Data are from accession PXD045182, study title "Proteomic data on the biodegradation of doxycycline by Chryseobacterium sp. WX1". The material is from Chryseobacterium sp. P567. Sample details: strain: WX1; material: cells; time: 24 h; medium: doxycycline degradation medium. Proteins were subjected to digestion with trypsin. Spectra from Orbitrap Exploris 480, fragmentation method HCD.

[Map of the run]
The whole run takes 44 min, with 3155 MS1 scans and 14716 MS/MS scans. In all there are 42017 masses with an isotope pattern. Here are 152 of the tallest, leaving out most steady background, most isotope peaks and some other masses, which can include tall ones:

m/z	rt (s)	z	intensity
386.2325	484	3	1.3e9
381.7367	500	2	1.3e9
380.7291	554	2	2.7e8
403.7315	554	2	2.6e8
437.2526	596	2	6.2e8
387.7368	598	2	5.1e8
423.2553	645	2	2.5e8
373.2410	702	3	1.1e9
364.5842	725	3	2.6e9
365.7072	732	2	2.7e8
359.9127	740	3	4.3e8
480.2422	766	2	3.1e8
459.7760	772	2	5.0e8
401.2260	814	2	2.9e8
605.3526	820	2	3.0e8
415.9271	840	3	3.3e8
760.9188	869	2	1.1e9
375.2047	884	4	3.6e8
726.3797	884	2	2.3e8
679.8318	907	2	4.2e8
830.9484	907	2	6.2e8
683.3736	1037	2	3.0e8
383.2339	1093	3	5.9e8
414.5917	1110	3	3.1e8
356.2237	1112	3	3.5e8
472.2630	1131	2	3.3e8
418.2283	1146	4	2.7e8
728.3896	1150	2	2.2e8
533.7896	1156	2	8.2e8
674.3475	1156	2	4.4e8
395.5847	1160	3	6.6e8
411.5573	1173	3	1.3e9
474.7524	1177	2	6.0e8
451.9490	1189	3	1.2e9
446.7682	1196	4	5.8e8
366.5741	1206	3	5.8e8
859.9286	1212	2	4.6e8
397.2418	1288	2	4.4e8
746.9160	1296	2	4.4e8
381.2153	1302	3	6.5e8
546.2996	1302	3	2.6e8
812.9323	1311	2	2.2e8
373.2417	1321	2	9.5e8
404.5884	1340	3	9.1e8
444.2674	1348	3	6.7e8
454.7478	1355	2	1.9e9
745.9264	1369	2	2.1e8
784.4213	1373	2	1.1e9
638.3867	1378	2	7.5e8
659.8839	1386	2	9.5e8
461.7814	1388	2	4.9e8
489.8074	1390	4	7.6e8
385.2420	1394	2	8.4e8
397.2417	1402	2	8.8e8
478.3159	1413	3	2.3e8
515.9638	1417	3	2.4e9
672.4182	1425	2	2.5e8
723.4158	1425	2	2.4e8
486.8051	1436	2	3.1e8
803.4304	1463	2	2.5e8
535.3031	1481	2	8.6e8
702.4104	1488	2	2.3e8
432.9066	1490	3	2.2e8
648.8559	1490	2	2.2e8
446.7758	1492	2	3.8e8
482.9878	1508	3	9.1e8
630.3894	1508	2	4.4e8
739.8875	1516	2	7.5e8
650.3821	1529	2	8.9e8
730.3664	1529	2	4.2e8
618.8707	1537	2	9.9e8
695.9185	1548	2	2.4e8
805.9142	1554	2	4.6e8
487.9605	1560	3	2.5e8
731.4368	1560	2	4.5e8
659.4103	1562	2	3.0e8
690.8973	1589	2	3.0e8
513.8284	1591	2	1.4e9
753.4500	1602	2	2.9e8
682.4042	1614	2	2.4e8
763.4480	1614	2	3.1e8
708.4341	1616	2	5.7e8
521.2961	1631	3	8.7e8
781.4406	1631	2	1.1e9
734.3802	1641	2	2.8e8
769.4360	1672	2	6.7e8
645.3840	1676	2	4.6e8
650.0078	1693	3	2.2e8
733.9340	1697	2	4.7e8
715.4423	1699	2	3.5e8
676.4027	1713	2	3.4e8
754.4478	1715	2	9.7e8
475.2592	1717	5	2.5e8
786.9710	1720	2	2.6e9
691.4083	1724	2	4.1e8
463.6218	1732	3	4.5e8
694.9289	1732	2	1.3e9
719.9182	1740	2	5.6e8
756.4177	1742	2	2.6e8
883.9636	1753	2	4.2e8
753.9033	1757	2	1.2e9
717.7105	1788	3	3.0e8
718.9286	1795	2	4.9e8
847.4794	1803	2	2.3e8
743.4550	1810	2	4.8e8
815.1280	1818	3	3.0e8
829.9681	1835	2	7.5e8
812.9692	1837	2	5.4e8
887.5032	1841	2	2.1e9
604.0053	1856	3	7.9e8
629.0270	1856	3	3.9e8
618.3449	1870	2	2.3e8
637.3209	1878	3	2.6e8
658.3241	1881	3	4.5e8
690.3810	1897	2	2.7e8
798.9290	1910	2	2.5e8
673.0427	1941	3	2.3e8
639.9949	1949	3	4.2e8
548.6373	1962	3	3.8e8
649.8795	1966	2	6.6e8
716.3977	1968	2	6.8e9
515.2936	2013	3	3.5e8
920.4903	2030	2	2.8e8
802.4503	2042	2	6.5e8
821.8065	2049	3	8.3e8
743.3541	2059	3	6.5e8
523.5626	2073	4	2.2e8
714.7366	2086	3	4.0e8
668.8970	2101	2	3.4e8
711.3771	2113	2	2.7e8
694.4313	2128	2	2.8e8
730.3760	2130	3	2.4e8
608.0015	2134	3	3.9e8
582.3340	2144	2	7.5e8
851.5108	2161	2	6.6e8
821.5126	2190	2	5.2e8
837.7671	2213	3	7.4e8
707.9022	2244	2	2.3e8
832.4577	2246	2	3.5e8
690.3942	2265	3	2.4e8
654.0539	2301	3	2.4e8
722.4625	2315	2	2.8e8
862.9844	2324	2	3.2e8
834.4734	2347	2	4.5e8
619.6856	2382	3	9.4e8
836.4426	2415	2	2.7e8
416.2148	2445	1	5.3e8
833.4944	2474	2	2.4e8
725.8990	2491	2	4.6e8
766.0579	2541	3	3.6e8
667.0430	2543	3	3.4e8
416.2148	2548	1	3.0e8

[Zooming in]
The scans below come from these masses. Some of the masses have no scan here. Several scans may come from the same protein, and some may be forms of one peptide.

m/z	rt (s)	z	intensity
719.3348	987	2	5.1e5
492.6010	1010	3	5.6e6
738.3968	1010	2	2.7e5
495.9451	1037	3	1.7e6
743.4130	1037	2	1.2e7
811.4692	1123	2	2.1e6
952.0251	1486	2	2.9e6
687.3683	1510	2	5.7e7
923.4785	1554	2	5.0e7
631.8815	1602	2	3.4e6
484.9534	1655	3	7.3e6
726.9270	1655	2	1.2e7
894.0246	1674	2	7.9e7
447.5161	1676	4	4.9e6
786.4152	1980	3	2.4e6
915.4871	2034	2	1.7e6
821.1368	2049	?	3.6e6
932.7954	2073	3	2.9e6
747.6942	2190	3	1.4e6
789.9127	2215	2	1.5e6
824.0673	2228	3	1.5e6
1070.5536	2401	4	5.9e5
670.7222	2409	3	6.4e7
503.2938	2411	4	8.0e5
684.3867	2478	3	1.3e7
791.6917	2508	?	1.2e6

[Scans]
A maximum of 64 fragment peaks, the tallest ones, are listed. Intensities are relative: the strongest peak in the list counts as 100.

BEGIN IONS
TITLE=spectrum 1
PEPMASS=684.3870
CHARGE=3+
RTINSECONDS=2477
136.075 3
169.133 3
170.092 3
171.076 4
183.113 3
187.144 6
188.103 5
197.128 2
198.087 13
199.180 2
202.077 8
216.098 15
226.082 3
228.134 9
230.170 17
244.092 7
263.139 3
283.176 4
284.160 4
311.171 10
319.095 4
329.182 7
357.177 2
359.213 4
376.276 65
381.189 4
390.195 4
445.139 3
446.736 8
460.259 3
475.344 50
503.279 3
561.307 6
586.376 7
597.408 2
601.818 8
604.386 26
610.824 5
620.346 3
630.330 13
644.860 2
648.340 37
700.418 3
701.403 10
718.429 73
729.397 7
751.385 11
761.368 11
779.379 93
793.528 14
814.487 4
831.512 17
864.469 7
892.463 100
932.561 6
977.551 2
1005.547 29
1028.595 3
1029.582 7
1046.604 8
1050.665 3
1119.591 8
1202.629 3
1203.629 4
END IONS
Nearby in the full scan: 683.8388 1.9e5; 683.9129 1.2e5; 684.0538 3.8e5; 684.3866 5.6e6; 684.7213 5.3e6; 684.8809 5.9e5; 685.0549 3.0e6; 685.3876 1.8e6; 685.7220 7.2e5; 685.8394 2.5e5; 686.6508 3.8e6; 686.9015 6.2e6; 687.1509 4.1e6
Assigned peaks: y_1 +K[+229.1629] 376.276, y_2 +V 475.344, y_3 +E 604.386, y_4 +N 718.429, y_5 +L 831.512, y_6 +T 932.561, y_7 +N 1046.604, b_1 +[+229.1629]-E 359.213, b_2 +T 460.259, b_3 +T 561.307, b_4 +S 648.340, b_5 +M 779.379, b_6 +L 892.463, b_7 +I 1005.547, b_8 +N 1119.591, y_3-H2O 586.376, y_4-H2O 700.418, y_4-NH3 701.403, y_5-NH3 814.487, y_7-H2O 1028.595, y_7-NH3 1029.582, b_4-H2O 630.330, b_5-H2O 761.368, b_9-H2O 1202.629, a_4 620.346, a_5 751.385, a_6 864.469, a_7 977.551, int NT-CO 188.103, int NT-H2O 198.087, int NT 216.098, int NE-H2O 226.082, int IN 228.134, int NE 244.092, int INT-H2O 311.171, int INT 329.182, int LNE 357.177, tag ion 230.170, b_9-H2O isotope 1203.629
Candidate: [+229.1629]-ETTSMLINTLNEVK[+229.1629]
Confidence in the match: 99%

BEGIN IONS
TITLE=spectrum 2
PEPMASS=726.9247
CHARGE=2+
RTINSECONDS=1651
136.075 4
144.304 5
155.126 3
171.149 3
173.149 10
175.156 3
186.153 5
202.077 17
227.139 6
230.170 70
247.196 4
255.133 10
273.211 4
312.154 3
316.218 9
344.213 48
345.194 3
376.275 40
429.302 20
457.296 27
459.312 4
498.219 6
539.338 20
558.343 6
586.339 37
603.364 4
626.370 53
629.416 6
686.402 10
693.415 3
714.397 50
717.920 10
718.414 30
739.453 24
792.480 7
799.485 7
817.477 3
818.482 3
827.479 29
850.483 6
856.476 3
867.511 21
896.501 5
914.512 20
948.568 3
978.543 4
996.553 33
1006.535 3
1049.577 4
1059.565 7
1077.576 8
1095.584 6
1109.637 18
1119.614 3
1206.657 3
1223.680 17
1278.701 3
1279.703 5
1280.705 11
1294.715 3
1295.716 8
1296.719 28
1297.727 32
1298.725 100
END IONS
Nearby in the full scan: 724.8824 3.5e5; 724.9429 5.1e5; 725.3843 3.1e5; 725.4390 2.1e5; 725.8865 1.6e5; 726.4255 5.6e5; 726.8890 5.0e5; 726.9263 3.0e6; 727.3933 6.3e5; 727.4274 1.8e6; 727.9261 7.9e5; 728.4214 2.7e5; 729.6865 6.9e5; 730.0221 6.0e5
Assigned peaks: y_1 +K[+229.1629] 376.275, y_2 +Y 539.338, y_3 +S 626.370, y_4 +I 739.453, y_5 +Q 867.511, y_6 +E 996.553, y_7 +I 1109.637, b_1 +[+229.1629]-N 344.213, b_2 +I 457.296, b_3 +E 586.339, b_4 +Q 714.397, b_5 +I 827.479, b_6 +S 914.512, b_7 +Y 1077.576, y_5-NH3 850.483, y_6-H2O 978.543, b_6-H2O 896.501, b_7-H2O 1059.565, a_1 316.218, a_2 429.302, a_3 558.343, a_4 686.402, a_5 799.485, a_7 1049.577, precursor-H2O^2+ 717.920, precursor-NH3^2+ 718.414, immonium Y 136.075, tag ion 230.170
Candidate: [+229.1629]-NIEQISYK[+229.1629]
Confidence in the match: 99%

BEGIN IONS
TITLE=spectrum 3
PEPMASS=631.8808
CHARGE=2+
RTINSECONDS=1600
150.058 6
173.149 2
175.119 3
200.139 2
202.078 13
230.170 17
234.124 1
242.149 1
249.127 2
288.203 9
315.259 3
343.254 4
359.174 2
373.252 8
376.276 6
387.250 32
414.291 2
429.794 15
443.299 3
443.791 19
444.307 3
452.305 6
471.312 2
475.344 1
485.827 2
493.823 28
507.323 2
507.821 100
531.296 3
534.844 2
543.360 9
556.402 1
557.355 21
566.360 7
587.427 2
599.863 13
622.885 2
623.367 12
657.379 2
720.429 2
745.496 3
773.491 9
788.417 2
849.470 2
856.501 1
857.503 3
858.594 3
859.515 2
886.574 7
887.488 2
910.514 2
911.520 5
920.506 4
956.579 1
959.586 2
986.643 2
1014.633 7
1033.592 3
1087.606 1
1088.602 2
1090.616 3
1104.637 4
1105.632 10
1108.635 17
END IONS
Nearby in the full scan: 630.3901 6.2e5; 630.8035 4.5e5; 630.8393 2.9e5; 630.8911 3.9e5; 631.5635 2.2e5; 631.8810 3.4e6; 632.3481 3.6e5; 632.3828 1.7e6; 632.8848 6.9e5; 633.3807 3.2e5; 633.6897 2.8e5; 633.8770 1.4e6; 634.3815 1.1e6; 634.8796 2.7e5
Assigned peaks: y_1 +K[+229.1629] 376.276, y_2 +V 475.344, y_4 +NM 720.429, y_5 +E 849.470, y_6 +A 920.506, b_1 +[+229.1629]-I 343.254, b_2 +A 414.291, b_4 +EN 657.379, b_5 +M 788.417, b_6 +V 887.488, a_1 315.259, precursor-NH3^2+ 623.367, tag ion 230.170
Candidate: [+229.1629]-IAENMVK[+229.1629]
Confidence in the match: 80%

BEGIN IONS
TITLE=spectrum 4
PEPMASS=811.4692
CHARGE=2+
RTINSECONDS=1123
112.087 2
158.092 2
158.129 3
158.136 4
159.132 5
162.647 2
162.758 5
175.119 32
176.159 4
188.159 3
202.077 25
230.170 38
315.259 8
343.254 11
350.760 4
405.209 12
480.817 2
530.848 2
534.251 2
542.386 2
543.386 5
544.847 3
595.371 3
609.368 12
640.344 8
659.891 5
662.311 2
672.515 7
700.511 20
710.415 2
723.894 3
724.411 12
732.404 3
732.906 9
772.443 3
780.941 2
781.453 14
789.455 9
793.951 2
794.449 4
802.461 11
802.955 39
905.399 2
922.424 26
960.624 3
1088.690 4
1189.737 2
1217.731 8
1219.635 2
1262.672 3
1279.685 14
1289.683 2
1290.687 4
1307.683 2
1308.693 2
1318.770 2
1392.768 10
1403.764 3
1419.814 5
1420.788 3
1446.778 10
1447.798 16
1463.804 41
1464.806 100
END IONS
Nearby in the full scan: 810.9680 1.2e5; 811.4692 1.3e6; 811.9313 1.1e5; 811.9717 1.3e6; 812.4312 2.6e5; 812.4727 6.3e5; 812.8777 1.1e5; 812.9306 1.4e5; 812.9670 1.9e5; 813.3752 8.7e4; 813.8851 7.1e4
Assigned peaks: y_1 +R 175.119, y_3 +TE 405.209, y_4 +E 534.251, y_5 +Q 662.311, y_7 +PY 922.424, y_8 +K[+229.1629] 1279.685, y_8^2+ 640.344, b_1 +[+229.1629]-I 343.254, b_2 +K[+229.1629] 700.511, b_4 +PY 960.624, b_4^2+ 480.817, b_5 +Q 1088.690, b_5^2+ 544.847, b_6 +E 1217.731, b_6^2+ 609.368, b_7 +T 1318.770, b_7^2+ 659.891, b_8^2+ +E 724.411, y_1-NH3 158.092, y_7-NH3 905.399, a_1 315.259, a_2 672.515, a_6 1189.737, precursor-H2O^2+ 802.461, precursor-NH3^2+ 802.955, immonium R-NH3 112.087, tag ion 230.170
Candidate: [+229.1629]-IK[+229.1629]PYQETER
Confidence in the match: 99%

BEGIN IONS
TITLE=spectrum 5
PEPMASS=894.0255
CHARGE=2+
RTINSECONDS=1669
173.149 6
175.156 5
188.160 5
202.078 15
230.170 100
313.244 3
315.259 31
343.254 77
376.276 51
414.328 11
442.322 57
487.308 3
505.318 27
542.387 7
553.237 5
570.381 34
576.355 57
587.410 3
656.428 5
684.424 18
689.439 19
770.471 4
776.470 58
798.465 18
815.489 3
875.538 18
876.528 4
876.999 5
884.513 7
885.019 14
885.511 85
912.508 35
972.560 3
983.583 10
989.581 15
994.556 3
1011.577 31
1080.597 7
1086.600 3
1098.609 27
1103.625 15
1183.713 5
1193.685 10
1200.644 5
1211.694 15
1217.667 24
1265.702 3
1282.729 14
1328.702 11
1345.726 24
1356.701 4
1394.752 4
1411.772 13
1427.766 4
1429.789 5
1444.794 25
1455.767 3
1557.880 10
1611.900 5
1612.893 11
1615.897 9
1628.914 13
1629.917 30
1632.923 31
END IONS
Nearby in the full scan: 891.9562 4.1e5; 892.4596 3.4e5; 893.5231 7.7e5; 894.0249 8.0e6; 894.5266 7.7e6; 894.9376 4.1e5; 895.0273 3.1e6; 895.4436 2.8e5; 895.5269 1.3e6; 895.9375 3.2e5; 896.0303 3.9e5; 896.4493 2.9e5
Assigned peaks: y_1 +K[+229.1629] 376.276, y_2 +E 505.318, y_3 +A 576.355, y_4 +I 689.439, y_5 +S 776.470, y_6 +V 875.538, y_7 +N 989.581, y_8 +N 1103.625, y_9 +N 1217.667, y_10 +Q 1345.726, y_11 +V 1444.794, b_1 +[+229.1629]-L 343.254, b_2 +V 442.322, b_3 +Q 570.381, b_4 +N 684.424, b_5 +N 798.465, b_6 +N 912.508, b_7 +V 1011.577, b_8 +S 1098.609, b_9 +I 1211.694, b_10 +A 1282.729, b_11 +E 1411.772, y_2-H2O 487.308, y_7-NH3 972.560, y_8-NH3 1086.600, y_9-NH3 1200.644, y_10-NH3 1328.702, y_11-NH3 1427.766, b_7-NH3 994.556, b_8-H2O 1080.597, b_9-H2O 1193.685, b_10-NH3 1265.702, b_11-NH3 1394.752, a_1 315.259, a_2 414.328, a_3 542.387, a_4 656.428, a_5 770.471, a_6 884.513, a_7 983.583, precursor-H2O^2+ 885.019, precursor-NH3^2+ 885.511, tag ion 230.170
Candidate: [+229.1629]-LVQNNNVSIAEK[+229.1629]
Confidence in the match: 99%

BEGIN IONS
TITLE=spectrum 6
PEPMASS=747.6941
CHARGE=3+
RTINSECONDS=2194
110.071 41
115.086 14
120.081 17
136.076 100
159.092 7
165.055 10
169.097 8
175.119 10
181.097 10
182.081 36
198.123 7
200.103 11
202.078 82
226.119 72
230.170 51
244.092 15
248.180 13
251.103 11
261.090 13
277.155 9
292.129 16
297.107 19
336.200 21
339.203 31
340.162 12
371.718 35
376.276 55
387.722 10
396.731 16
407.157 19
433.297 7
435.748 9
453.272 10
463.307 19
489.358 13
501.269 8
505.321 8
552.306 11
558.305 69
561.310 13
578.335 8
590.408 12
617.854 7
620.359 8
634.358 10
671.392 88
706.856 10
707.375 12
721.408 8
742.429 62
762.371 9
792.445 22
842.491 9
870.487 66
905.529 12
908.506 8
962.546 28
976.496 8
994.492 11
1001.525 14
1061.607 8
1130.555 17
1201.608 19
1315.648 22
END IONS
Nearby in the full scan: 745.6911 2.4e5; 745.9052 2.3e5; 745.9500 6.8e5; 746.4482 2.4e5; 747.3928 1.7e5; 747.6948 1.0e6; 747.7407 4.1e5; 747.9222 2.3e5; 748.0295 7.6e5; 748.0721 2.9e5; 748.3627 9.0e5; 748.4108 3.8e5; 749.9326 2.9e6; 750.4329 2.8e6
Assigned peaks: y_1 +Y 182.081, y_2 +D 297.107, b_4 558.305, b_5 +L 671.392, b_6 +A 742.429, b_7 +Q 870.487, b_8 +M 1001.525, b_10 +EA 1201.608, b_11 +N 1315.648, y_3-H2O 407.157, a_7 842.491, int PQI 339.203, int NPQ 340.162, immonium Y 136.076, tag ion 230.170
Candidate: [+229.1629]-AAGELAQMEANPQIYQDY
Confidence in the match: 99%

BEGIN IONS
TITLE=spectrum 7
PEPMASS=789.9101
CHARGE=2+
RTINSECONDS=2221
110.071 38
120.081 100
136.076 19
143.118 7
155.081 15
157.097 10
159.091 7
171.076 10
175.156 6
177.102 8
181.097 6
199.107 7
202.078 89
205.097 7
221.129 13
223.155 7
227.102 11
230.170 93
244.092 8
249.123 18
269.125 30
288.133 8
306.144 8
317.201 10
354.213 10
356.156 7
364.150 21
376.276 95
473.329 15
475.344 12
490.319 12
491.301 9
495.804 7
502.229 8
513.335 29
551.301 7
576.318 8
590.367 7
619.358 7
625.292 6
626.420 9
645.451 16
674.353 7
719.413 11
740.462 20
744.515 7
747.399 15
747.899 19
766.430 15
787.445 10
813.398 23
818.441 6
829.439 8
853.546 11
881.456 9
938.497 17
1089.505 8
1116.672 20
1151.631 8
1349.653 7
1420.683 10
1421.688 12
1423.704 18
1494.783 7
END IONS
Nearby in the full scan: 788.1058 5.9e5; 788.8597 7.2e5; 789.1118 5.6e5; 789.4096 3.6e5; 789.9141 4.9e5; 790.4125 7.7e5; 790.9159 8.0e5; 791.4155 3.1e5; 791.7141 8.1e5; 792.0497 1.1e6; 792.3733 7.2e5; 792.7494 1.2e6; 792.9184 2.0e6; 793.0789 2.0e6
Assigned peaks: y_1 +K[+229.1629] 376.276, y_2 +N 490.319, y_3 +E 619.358, y_4 +F 766.430, y_5 +D 881.456, b_1 +[+229.1629]-S 317.201, b_3 +FS 551.301, b_5 +FD 813.398, b_7 +FE 1089.505, immonium F 120.081, tag ion 230.170
Candidate: [+229.1629]-SFSFDFENK[+229.1629]
Confidence in the match: 99%

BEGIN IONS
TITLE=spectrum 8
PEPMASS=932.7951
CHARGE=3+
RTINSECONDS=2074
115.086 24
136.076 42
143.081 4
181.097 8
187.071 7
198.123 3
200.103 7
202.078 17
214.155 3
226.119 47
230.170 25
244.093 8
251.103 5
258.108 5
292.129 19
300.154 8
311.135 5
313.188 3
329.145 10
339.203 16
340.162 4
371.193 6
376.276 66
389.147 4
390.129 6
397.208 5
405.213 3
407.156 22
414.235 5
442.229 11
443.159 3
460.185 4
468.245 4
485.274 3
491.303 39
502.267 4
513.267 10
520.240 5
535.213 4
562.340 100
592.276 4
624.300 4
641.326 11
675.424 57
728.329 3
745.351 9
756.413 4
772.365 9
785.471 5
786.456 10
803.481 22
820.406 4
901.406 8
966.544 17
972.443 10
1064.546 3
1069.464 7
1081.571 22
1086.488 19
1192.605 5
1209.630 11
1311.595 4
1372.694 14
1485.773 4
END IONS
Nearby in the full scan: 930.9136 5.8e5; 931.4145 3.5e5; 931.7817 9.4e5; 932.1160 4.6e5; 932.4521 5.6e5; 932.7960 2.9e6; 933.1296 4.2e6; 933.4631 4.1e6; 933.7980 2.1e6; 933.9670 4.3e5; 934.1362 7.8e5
Assigned peaks: y_1 +K[+229.1629] 376.276, y_2 +D 491.303, y_3 +A 562.340, y_4 +I 675.424, y_5 +Q 803.481, y_6 +Y 966.544, y_7 +D 1081.571, y_8 +Q 1209.630, y_9 +Y 1372.694, y_10 +I 1485.773, b_2 +AA 143.081, b_3 +G 200.103, b_4 +E 329.145, b_5 +L 442.229, b_6 +A 513.267, b_7 +Q 641.326, b_8 +M 772.365, b_9 +E 901.406, b_10 +A 972.443, b_11 +N 1086.488, b_13 +PQ 1311.595, y_5-H2O 785.471, y_5-NH3 786.456, y_7-NH3 1064.546, y_8-NH3 1192.605, b_4-H2O 311.135, b_7-NH3 624.300, b_11-NH3 1069.464, a_2 115.086, a_5 414.235, a_6 485.274, int GE 187.071, int PQ-CO 198.123, int PQ 226.119, int QD 244.093, int AGE 258.108, int YQ 292.129, int GEL 300.154, int LAQ 313.188, int PQI 339.203, int NPQ 340.162, int AGEL 371.193, int QME 389.147, int QIY 405.213, int YQD 407.156, int AQME 460.185, int PQIY 502.267, int IYQD 520.240, int QDYQ 535.213, int PQIYQD 745.351, immonium Y 136.076, tag ion 230.170
Candidate: AAGELAQMEANPQIYQDYQIADK[+229.1629]
Confidence in the match: 99%

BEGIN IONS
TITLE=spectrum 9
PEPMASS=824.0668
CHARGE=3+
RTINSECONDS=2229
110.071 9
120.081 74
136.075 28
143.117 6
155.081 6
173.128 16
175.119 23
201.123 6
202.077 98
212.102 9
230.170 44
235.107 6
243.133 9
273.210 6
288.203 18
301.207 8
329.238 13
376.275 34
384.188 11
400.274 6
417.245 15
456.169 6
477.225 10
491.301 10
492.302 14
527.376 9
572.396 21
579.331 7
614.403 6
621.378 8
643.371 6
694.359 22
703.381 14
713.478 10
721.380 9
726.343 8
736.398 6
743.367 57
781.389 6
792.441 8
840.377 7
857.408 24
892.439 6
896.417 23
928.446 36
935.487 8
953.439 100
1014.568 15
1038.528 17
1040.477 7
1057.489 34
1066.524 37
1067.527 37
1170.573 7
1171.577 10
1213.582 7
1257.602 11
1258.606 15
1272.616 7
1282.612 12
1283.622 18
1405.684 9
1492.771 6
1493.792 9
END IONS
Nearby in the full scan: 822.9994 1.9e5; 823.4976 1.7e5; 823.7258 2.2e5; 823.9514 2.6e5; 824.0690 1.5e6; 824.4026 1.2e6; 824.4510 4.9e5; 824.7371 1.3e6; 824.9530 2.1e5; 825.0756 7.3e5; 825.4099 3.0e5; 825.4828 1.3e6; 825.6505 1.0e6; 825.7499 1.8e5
Assigned peaks: y_1 +R 175.119, y_2 +L 288.203, y_3 +E 417.245, y_6 +PND 743.367, y_7 +N 857.408, y_8 +A 928.446, b_1 +[+229.1629]-V 329.238, b_2 +Y 492.302, b_3 +S 579.331, b_4 +D 694.359, b_5 +S 781.389, y_6-NH3 726.343, y_7-NH3 840.377, int PNDE 456.169, immonium F 120.081, immonium Y 136.075, tag ion 230.170
Candidate: [+229.1629]-VYSDSEGIFSIDANPNDELR
Confidence in the match: 99%

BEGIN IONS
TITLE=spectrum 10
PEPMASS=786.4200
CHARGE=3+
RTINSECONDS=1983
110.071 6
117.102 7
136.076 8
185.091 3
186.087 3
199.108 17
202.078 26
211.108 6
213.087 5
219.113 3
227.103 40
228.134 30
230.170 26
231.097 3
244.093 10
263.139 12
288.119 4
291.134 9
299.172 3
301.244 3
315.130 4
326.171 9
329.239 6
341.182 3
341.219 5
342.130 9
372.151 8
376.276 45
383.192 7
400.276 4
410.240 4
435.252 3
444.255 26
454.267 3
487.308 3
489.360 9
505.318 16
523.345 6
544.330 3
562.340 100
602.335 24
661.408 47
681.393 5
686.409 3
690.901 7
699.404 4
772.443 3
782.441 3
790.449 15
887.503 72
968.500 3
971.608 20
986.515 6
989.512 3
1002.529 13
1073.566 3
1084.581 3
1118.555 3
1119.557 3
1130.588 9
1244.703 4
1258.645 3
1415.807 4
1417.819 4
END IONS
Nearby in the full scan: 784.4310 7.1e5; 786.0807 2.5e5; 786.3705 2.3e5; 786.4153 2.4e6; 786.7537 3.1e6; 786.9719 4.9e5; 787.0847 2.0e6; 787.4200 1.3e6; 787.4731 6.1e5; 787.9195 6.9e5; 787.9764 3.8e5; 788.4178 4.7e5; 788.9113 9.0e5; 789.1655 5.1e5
Assigned peaks: y_1 +K[+229.1629] 376.276, y_2 +E 505.318, y_3 +G 562.340, y_4 +V 661.408, y_5 +E 790.449, y_6 +P 887.503, y_6^2+ 444.255, y_7 +D 1002.529, y_8 +A 1073.566, y_9 +G 1130.588, y_11 +GA 1258.645, b_2 +VQ 228.134, b_3 +L 341.219, b_7 699.404, b_10 +TEG 986.515, y_2-H2O 487.308, y_3-H2O 544.330, y_5-H2O 772.443, y_6-H2O^2+ 435.252, b_2-NH3 211.108, b_7-H2O 681.393, b_8-H2O 782.441, b_10-H2O 968.500, int DP-CO 185.091, int GAG 186.087, int PE-CO 199.108, int DP 213.087, int PE 227.103, int TE 231.097, int GAD 244.093, int TEG 288.119, int QLG 299.172, int AGAD 315.130, int PEV 326.171, int DPE 342.130, int PEVG 383.192, tag ion 230.170
Candidate: VQLGTSITEGLGAGADPEVGEK[+229.1629]
Confidence in the match: 99%

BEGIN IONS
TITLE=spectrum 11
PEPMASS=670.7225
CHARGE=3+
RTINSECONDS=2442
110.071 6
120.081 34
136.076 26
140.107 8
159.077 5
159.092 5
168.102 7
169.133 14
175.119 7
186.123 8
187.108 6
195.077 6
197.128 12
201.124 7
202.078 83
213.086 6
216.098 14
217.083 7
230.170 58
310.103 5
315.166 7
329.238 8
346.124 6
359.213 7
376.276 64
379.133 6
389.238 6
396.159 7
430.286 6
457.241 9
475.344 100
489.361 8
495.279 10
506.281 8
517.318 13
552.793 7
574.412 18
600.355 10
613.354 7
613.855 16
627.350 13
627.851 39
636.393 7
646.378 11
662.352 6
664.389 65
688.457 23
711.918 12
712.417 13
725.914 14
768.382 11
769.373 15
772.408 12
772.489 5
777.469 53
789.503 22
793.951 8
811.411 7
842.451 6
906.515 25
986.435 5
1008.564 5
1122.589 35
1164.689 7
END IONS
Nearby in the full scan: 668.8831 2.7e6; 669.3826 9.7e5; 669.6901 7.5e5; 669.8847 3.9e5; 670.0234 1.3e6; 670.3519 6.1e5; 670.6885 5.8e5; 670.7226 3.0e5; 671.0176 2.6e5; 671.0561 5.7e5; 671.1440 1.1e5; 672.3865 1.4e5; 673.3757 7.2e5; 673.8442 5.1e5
Assigned peaks: y_1 +K[+229.1629] 376.276, y_2 +V 475.344, y_3 +V 574.412, y_4 +N 688.457, y_5 +T 789.503, b_1 +[+229.1629]-V 329.238, b_2 +T 430.286, b_3 +S 517.318, b_4 +F 664.389, b_5 +I 777.469, b_6 +E 906.515, b_8 +TD 1122.589, b_4-H2O 646.378, a_4 636.393, int VT 201.124, int TN 216.098, int TD 217.083, int VTN 315.166, int ETD 346.124, immonium F 120.081, tag ion 230.170
Candidate: [+229.1629]-VTSFIETDVTNVVK[+229.1629]
Confidence in the match: 99%

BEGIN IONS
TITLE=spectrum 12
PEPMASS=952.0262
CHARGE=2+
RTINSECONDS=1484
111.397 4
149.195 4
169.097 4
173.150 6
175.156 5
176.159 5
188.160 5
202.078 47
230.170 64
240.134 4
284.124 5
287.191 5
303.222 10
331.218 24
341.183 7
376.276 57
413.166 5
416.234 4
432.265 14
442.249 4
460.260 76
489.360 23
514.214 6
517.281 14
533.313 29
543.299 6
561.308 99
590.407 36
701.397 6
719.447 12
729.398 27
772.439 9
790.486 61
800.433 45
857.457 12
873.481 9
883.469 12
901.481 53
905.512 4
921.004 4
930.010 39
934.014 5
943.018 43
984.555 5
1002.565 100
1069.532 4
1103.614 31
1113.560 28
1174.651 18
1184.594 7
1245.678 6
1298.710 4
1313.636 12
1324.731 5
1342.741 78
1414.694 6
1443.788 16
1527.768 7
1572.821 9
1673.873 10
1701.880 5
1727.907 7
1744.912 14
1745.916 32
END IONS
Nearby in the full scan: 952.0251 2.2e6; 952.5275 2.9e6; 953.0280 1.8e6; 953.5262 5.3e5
Assigned peaks: y_1 +K[+229.1629] 376.276, y_2 +L 489.360, y_3 +T 590.407, y_4 +E 719.447, y_5 +A 790.486, y_6 +D 905.512, y_7 +P 1002.565, y_8 +T 1103.614, y_9 +A 1174.651, y_10 +A 1245.678, y_11 +P 1342.741, y_12 +T 1443.788, y_13 +E 1572.821, b_1 +[+229.1629]-T 331.218, b_2 +E 460.260, b_3 +T 561.308, b_5 +PA 729.398, b_6 +A 800.433, b_7 +T 901.481, b_9 +PD 1113.560, b_10 +A 1184.594, b_11 +E 1313.636, b_12 +T 1414.694, b_13 +L 1527.768, y_7-H2O 984.555, y_11-H2O 1324.731, b_2-H2O 442.249, b_3-H2O 543.299, b_7-H2O 883.469, a_1 303.222, a_2 432.265, a_3 533.313, a_6 772.439, a_7 873.481, precursor-H2O^2+ 943.018, int PA 169.097, int PAA 240.134, int PDA 284.124, int TPAA 341.183, int PDAE 413.166, int PDAET 514.214, tag ion 230.170
Candidate: [+229.1629]-TETPAATPDAETLK[+229.1629]
Confidence in the match: 99%

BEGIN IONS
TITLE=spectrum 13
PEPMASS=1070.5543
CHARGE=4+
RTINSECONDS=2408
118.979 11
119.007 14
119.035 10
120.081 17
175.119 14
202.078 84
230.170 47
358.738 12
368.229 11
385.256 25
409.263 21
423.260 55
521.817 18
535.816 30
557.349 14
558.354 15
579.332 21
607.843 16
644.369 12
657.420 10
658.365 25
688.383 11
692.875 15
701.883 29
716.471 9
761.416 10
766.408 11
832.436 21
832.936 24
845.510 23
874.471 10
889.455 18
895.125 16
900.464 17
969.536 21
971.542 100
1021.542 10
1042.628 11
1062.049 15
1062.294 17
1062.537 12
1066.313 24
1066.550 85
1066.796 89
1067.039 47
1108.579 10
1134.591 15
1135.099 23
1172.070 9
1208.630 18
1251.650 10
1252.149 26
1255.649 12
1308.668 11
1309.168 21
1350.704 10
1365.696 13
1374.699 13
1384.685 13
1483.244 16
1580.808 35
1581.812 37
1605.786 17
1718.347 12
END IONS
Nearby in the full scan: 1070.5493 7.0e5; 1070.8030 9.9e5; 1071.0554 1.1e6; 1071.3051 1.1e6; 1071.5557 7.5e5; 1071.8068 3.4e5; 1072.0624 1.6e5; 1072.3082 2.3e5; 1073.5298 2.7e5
Assigned peaks: y_1 +R 175.119, b_2 +[+229.1629]-K[+229.1629]E 716.471, b_2^2+ 358.738, b_3 +E 845.510, b_3^2+ 423.260, b_5^2+ +PQ 535.816, b_6^2+ +S 579.332, b_7^2+ +G 607.843, b_8^2+ +T 658.365, immonium F 120.081, tag ion 230.170
Candidate: [+229.1629]-K[+229.1629]EEPQSGTPFNNSFSNEK[+229.1629]PVEFSFFVNEPTR with an M+2 precursor
Confidence in the match: 55%

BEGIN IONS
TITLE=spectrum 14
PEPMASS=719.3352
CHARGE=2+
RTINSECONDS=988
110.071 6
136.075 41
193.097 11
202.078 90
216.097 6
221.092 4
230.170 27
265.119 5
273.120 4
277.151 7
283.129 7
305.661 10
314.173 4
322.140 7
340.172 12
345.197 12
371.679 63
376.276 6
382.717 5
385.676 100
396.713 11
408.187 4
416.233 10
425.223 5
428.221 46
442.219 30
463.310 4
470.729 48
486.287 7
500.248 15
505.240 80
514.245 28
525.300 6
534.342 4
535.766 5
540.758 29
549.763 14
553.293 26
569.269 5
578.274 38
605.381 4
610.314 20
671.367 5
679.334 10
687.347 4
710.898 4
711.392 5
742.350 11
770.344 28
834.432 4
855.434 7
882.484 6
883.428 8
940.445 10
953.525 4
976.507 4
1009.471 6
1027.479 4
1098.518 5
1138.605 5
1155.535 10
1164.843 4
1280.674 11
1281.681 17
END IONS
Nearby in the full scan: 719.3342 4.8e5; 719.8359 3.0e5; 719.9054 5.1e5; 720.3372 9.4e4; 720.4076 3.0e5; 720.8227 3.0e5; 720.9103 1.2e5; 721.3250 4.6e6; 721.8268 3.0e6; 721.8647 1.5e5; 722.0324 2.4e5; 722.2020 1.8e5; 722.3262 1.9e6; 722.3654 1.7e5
Assigned peaks: y_2 +YT 283.129, b_1 +[+229.1629]-D 345.197, b_2 +A 416.233, b_3 +H 553.293, b_4 +G 610.314, b_5 +C[+57.0215] 770.344, b_6 +I 883.428, b_6^2+ 442.219, b_7 +G 940.445, b_7^2+ 470.729, b_8 +S 1027.479, b_8^2+ 514.245, b_9 +A 1098.518, b_9^2+ 549.763, b_10 +G 1155.535, b_10^2+ 578.274, y_2-H2O 265.119, y_3-H2O 322.140, b_8-H2O 1009.471, b_8-H2O^2+ 505.240, b_9-H2O^2+ 540.758, b_10-H2O^2+ 569.269, a_3 525.300, a_5 742.350, a_6 855.434, int GY-CO 193.097, int GSA 216.097, int GY 221.092, int GSAG 273.120, immonium H 110.071, immonium Y 136.075, tag ion 230.170
Candidate: [+229.1629]-DAHGC[+57.0215]IGSAGYT
Confidence in the match: 99%

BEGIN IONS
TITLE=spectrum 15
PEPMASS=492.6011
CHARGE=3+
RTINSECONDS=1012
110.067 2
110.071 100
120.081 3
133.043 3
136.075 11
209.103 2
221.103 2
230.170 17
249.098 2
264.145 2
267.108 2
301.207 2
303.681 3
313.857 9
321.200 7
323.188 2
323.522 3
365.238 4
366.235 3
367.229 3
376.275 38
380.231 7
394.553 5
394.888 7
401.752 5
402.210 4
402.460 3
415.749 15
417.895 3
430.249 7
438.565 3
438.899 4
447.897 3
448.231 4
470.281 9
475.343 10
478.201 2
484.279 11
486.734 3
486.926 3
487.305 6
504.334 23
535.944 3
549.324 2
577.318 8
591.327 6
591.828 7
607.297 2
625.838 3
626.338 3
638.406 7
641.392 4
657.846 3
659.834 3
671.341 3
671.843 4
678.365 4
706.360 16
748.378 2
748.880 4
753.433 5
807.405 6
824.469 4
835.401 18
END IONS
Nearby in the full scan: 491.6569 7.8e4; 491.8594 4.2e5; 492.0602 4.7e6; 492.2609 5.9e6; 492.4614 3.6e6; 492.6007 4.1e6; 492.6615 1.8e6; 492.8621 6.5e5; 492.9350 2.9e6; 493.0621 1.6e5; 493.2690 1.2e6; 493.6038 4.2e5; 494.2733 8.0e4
Assigned peaks: y_1 +K[+229.1629] 376.275, y_2 +Q 504.334, y_3 +H 641.392, y_3^2+ 321.200, b_1 +[+229.1629]-A 301.207, b_2 +E 430.249, b_3 +F 577.318, b_4 +E 706.360, b_5 +Q[+0.9840] 835.401, b_6^2+ +H 486.734, y_2-NH3 487.305, a_3 549.324, a_4 678.365, a_5 807.405, precursor-NH3^3+ 486.926, int Q[+0.9840]H 267.108, immonium H 110.071, immonium F 120.081, tag ion 230.170
Candidate: [+229.1629]-AEFEQ[+0.9840]HQK[+229.1629]
Confidence in the match: 99%

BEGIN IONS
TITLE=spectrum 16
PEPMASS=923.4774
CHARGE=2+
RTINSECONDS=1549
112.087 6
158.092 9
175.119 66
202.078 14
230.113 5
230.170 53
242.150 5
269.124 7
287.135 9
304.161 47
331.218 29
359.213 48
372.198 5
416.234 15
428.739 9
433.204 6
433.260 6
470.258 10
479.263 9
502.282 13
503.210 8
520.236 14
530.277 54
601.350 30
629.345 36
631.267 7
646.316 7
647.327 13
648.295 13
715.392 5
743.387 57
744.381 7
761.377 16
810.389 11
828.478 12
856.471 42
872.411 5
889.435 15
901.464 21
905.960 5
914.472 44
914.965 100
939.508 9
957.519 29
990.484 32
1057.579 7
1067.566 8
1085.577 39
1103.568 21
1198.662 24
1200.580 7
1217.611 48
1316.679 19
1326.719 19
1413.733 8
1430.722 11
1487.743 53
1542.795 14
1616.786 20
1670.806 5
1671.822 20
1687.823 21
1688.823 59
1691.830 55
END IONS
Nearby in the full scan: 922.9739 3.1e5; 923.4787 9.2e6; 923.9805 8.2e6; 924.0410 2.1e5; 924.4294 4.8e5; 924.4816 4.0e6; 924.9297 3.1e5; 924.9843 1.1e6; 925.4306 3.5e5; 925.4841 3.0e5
Assigned peaks: y_1 +R 175.119, y_2 +E 304.161, y_3 +E 433.204, y_4 +S 520.236, y_5 +Q 648.295, y_6 +L 761.377, y_7 +Q 889.435, y_8 +T 990.484, y_9 +L 1103.568, y_10 +N 1217.611, y_11 +V 1316.679, y_12 +N 1430.722, y_13 +G 1487.743, y_13^2+ 744.381, b_1 +[+229.1629]-E 359.213, b_2 +G 416.234, b_3 +N 530.277, b_4 +V 629.345, b_5 +N 743.387, b_6 +L 856.471, b_7 +T 957.519, b_8 +Q 1085.577, b_9 +L 1198.662, b_10 +Q 1326.719, b_12 +SE 1542.795, y_1-NH3 158.092, y_2-NH3 287.135, y_4-NH3 503.210, y_5-NH3 631.267, y_7-NH3 872.411, y_10-NH3 1200.580, b_7-H2O 939.508, b_8-H2O 1067.566, a_1 331.218, a_3 502.282, a_4 601.350, a_5 715.392, a_6 828.478, a_8 1057.579, precursor-H2O^2+ 914.472, precursor-NH3^2+ 914.965, int TQ 230.113, int QL 242.150, immonium R-NH3 112.087, tag ion 230.170
Candidate: [+229.1629]-EGNVNLTQLQSEER
Confidence in the match: 99%

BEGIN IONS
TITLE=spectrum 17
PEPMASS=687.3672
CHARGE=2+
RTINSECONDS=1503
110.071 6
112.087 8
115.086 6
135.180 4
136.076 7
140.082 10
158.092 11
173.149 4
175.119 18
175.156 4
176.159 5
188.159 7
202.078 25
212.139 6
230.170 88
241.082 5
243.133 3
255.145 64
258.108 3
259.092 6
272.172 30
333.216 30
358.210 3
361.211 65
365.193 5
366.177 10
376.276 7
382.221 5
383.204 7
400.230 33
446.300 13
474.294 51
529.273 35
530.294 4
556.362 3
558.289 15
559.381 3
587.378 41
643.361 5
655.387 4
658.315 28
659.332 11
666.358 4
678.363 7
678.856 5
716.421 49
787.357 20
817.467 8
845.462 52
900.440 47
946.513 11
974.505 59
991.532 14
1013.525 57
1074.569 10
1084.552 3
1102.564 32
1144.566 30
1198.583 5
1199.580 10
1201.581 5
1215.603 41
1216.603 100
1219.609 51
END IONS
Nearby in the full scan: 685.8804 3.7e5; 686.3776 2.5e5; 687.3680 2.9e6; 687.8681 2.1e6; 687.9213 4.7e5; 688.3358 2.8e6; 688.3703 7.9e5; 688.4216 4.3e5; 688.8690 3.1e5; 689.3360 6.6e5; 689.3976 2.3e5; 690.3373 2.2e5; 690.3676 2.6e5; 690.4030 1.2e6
Assigned peaks: y_1 +R 175.119, y_2 +P 272.172, y_3 +Q 400.230, y_4 +E 529.273, y_5 +E 658.315, y_6 +E 787.357, y_7 +I 900.440, y_8 +I 1013.525, b_1 +[+229.1629]-M 361.211, b_2 +I 474.294, b_3 +I 587.378, b_4 +E 716.421, b_5 +E 845.462, b_6 +E 974.505, b_7 +Q 1102.564, y_1-NH3 158.092, y_2-NH3 255.145, y_3-H2O 382.221, y_3-NH3 383.204, b_7-H2O 1084.552, a_1 333.216, a_2 446.300, a_3 559.381, a_5 817.467, a_6 946.513, a_7 1074.569, precursor-H2O^2+ 678.363, precursor-NH3^2+ 678.856, int EE-H2O 241.082, int IE 243.133, int EQ 258.108, int EE 259.092, immonium R-NH3 112.087, tag ion 230.170
Candidate: [+229.1629]-MIIEEEQPR
Confidence in the match: 99%

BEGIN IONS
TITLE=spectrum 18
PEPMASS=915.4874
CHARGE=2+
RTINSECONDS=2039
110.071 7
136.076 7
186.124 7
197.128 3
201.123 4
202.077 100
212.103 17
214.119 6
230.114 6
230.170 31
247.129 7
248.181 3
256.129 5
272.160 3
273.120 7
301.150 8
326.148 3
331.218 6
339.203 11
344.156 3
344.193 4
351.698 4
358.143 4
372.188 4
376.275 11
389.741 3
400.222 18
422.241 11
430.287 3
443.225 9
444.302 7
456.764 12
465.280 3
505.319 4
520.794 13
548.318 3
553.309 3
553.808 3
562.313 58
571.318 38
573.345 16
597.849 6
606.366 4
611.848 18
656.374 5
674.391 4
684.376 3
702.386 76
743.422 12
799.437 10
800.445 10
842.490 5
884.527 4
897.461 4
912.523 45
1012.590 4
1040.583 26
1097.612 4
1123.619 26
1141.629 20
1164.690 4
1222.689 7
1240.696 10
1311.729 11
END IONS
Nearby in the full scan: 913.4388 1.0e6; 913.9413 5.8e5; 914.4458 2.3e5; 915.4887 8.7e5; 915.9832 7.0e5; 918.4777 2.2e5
Assigned peaks: y_2 +VE 247.129, b_1 +[+229.1629]-T 331.218, b_2 +I 444.302, b_3 +E 573.345, b_4 +E 702.386, b_5 +P 799.437, b_6 +L 912.523, b_7 +Q 1040.583, b_8 +T 1141.629, b_9 +V 1240.696, b_10 +A 1311.729, b_4-H2O 684.376, b_8-H2O 1123.619, b_9-H2O 1222.689, a_4 674.391, a_6 884.527, a_7 1012.590, int AAS-H2O 212.103, int AAS 230.114, int TVA 272.160, int ASN 273.120, int SNV 301.150, int PLQ 339.203, int AASN 344.156, int ASNV 372.188, tag ion 230.170, b_5 isotope 800.445
Candidate: [+229.1629]-TIEEPLQTVAASNVE
Confidence in the match: 99%

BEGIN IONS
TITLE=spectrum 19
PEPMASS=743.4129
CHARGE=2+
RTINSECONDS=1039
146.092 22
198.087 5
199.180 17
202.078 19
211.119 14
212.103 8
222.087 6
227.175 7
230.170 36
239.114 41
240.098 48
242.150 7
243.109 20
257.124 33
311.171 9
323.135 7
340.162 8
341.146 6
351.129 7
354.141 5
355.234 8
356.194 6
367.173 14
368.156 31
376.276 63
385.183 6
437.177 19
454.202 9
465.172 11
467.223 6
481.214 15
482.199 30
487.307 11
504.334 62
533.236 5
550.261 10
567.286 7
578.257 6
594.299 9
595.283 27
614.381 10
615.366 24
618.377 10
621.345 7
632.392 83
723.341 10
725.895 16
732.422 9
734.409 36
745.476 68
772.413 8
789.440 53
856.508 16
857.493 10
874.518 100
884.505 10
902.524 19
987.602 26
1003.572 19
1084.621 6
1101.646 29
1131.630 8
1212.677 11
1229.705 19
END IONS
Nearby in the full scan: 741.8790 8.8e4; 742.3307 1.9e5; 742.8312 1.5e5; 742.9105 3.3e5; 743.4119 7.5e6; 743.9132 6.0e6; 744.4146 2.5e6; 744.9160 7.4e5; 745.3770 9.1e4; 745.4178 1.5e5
Assigned peaks: y_1 +K[+229.1629] 376.276, y_2 +Q 504.334, y_3 +Q 632.392, y_4 +I 745.476, y_5 +E 874.518, y_6 +I 987.602, y_7 +N 1101.646, y_8 +Q 1229.705, b_2 +QQ 257.124, b_3 +Q 385.183, y_2-NH3 487.307, y_3-H2O 614.381, y_5-H2O 856.508, y_5-NH3 857.493, y_7-NH3 1084.621, y_8-NH3 1212.677, b_2-H2O 239.114, b_2-NH3 240.098, b_3-H2O 367.173, b_3-NH3 368.156, b_4-H2O 481.214, b_4-NH3 482.199, b_5-H2O 594.299, b_5-NH3 595.283, b_6-H2O 723.341, precursor-H2O^2+ 734.409, int IQ 242.150, int QN 243.109, int QNI 356.194, tag ion 230.170
Candidate: QQQNIEIQQK[+229.1629]
Confidence in the match: 99%

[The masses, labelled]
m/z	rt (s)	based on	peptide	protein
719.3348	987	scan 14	[+229.1629]-DAHGC[+57.0215]IGSAGYT	Uncharacterized protein (A0A411DIV3)
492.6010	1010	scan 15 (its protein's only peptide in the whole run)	[+229.1629]-AEFEQ[+0.9840]HQK[+229.1629]	Uncharacterized protein (A0A1Z3VX12) (rests on one peptide)
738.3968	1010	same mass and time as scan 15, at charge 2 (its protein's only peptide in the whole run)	[+229.1629]-AEFEQ[+0.9840]HQK[+229.1629]	Uncharacterized protein (A0A1Z3VX12) (rests on one peptide)
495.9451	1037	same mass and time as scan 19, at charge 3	QQQNIEIQQK[+229.1629]	Toxic anion resistance protein (A0A411DU48)
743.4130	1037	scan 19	QQQNIEIQQK[+229.1629]	Toxic anion resistance protein (A0A411DU48)
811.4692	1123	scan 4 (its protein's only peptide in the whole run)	[+229.1629]-IK[+229.1629]PYQETER	AAA family ATPase (A0A0N0ZUK8) (rests on one peptide)
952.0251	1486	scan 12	[+229.1629]-TETPAATPDAETLK[+229.1629]	Dihydrolipoamide acetyltransferase component of pyruvate dehydrogenase complex (A0AAD0YYC0)
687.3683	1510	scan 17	[+229.1629]-MIIEEEQPR	ftsZ
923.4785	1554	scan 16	[+229.1629]-EGNVNLTQLQSEER	Toxic anion resistance protein (A0A411DU48)
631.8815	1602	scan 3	[+229.1629]-IAENMVK[+229.1629] (uncertain)	Dihydrolipoamide acetyltransferase component of pyruvate dehydrogenase complex (A0AAD0YYC0), if the peptide is right
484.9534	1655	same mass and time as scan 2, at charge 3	[+229.1629]-NIEQISYK[+229.1629]	Toxic anion resistance protein (A0A411DU48)
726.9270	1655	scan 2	[+229.1629]-NIEQISYK[+229.1629]	Toxic anion resistance protein (A0A411DU48)
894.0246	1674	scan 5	[+229.1629]-LVQNNNVSIAEK[+229.1629]	Toxic anion resistance protein (A0A411DU48)
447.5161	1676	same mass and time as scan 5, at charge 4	[+229.1629]-LVQNNNVSIAEK[+229.1629]	Toxic anion resistance protein (A0A411DU48)
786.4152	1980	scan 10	VQLGTSITEGLGAGADPEVGEK[+229.1629]	ftsZ
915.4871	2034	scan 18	[+229.1629]-TIEEPLQTVAASNVE	Dihydrolipoamide acetyltransferase component of pyruvate dehydrogenase complex (A0AAD0YYC0)
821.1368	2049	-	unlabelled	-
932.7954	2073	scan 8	AAGELAQMEANPQIYQDYQIADK[+229.1629]	Toxic anion resistance protein (A0A411DU48)
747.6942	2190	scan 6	[+229.1629]-AAGELAQMEANPQIYQDY	Toxic anion resistance protein (A0A411DU48)
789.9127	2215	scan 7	[+229.1629]-SFSFDFENK[+229.1629]	ftsZ
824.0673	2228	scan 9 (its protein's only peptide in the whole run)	[+229.1629]-VYSDSEGIFSIDANPNDELR	Carboxypeptidase regulatory-like domain-containing protein (A0A411DU76) (rests on one peptide)
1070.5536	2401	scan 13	[+229.1629]-K[+229.1629]EEPQSGTPFNNSFSNEK[+229.1629]PVEFSFFVNEPTR with an M+2 precursor (uncertain)	ftsZ, if the peptide is right
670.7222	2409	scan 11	[+229.1629]-VTSFIETDVTNVVK[+229.1629]	Dihydrolipoamide acetyltransferase component of pyruvate dehydrogenase complex (A0AAD0YYC0)
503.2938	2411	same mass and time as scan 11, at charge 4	[+229.1629]-VTSFIETDVTNVVK[+229.1629]	Dihydrolipoamide acetyltransferase component of pyruvate dehydrogenase complex (A0AAD0YYC0)
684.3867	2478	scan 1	[+229.1629]-ETTSMLINTLNEVK[+229.1629]	Toxic anion resistance protein (A0A411DU48)
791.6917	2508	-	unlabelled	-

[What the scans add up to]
- Scans 1, 2, 5, 6, 8, 16 and 19: 7 peptides of Toxic anion resistance protein (EU348_14695, A0A411DU48, Chryseobacterium indologenes). These scans cover residues 22-35, 137-144, 187-209, 239-250, 275-284 and 323-336 of its 366 residues.
- Scans 7, 10 and 17: 3 peptides of Cell division protein FtsZ (ftsZ, A0A411DSA1, Chryseobacterium indologenes). These scans cover residues 66-87, 396-404 and 453-461 of its 637 residues. Scan 13 may belong here too.
- Scans 11, 12 and 18: 3 peptides of Dihydrolipoamide acetyltransferase component of pyruvate dehydrogenase complex (EG352_04380, A0AAD0YYC0, Chryseobacterium indologenes). These scans cover residues 91-119 and 228-241 of its 435 residues. Scan 3 may belong here too.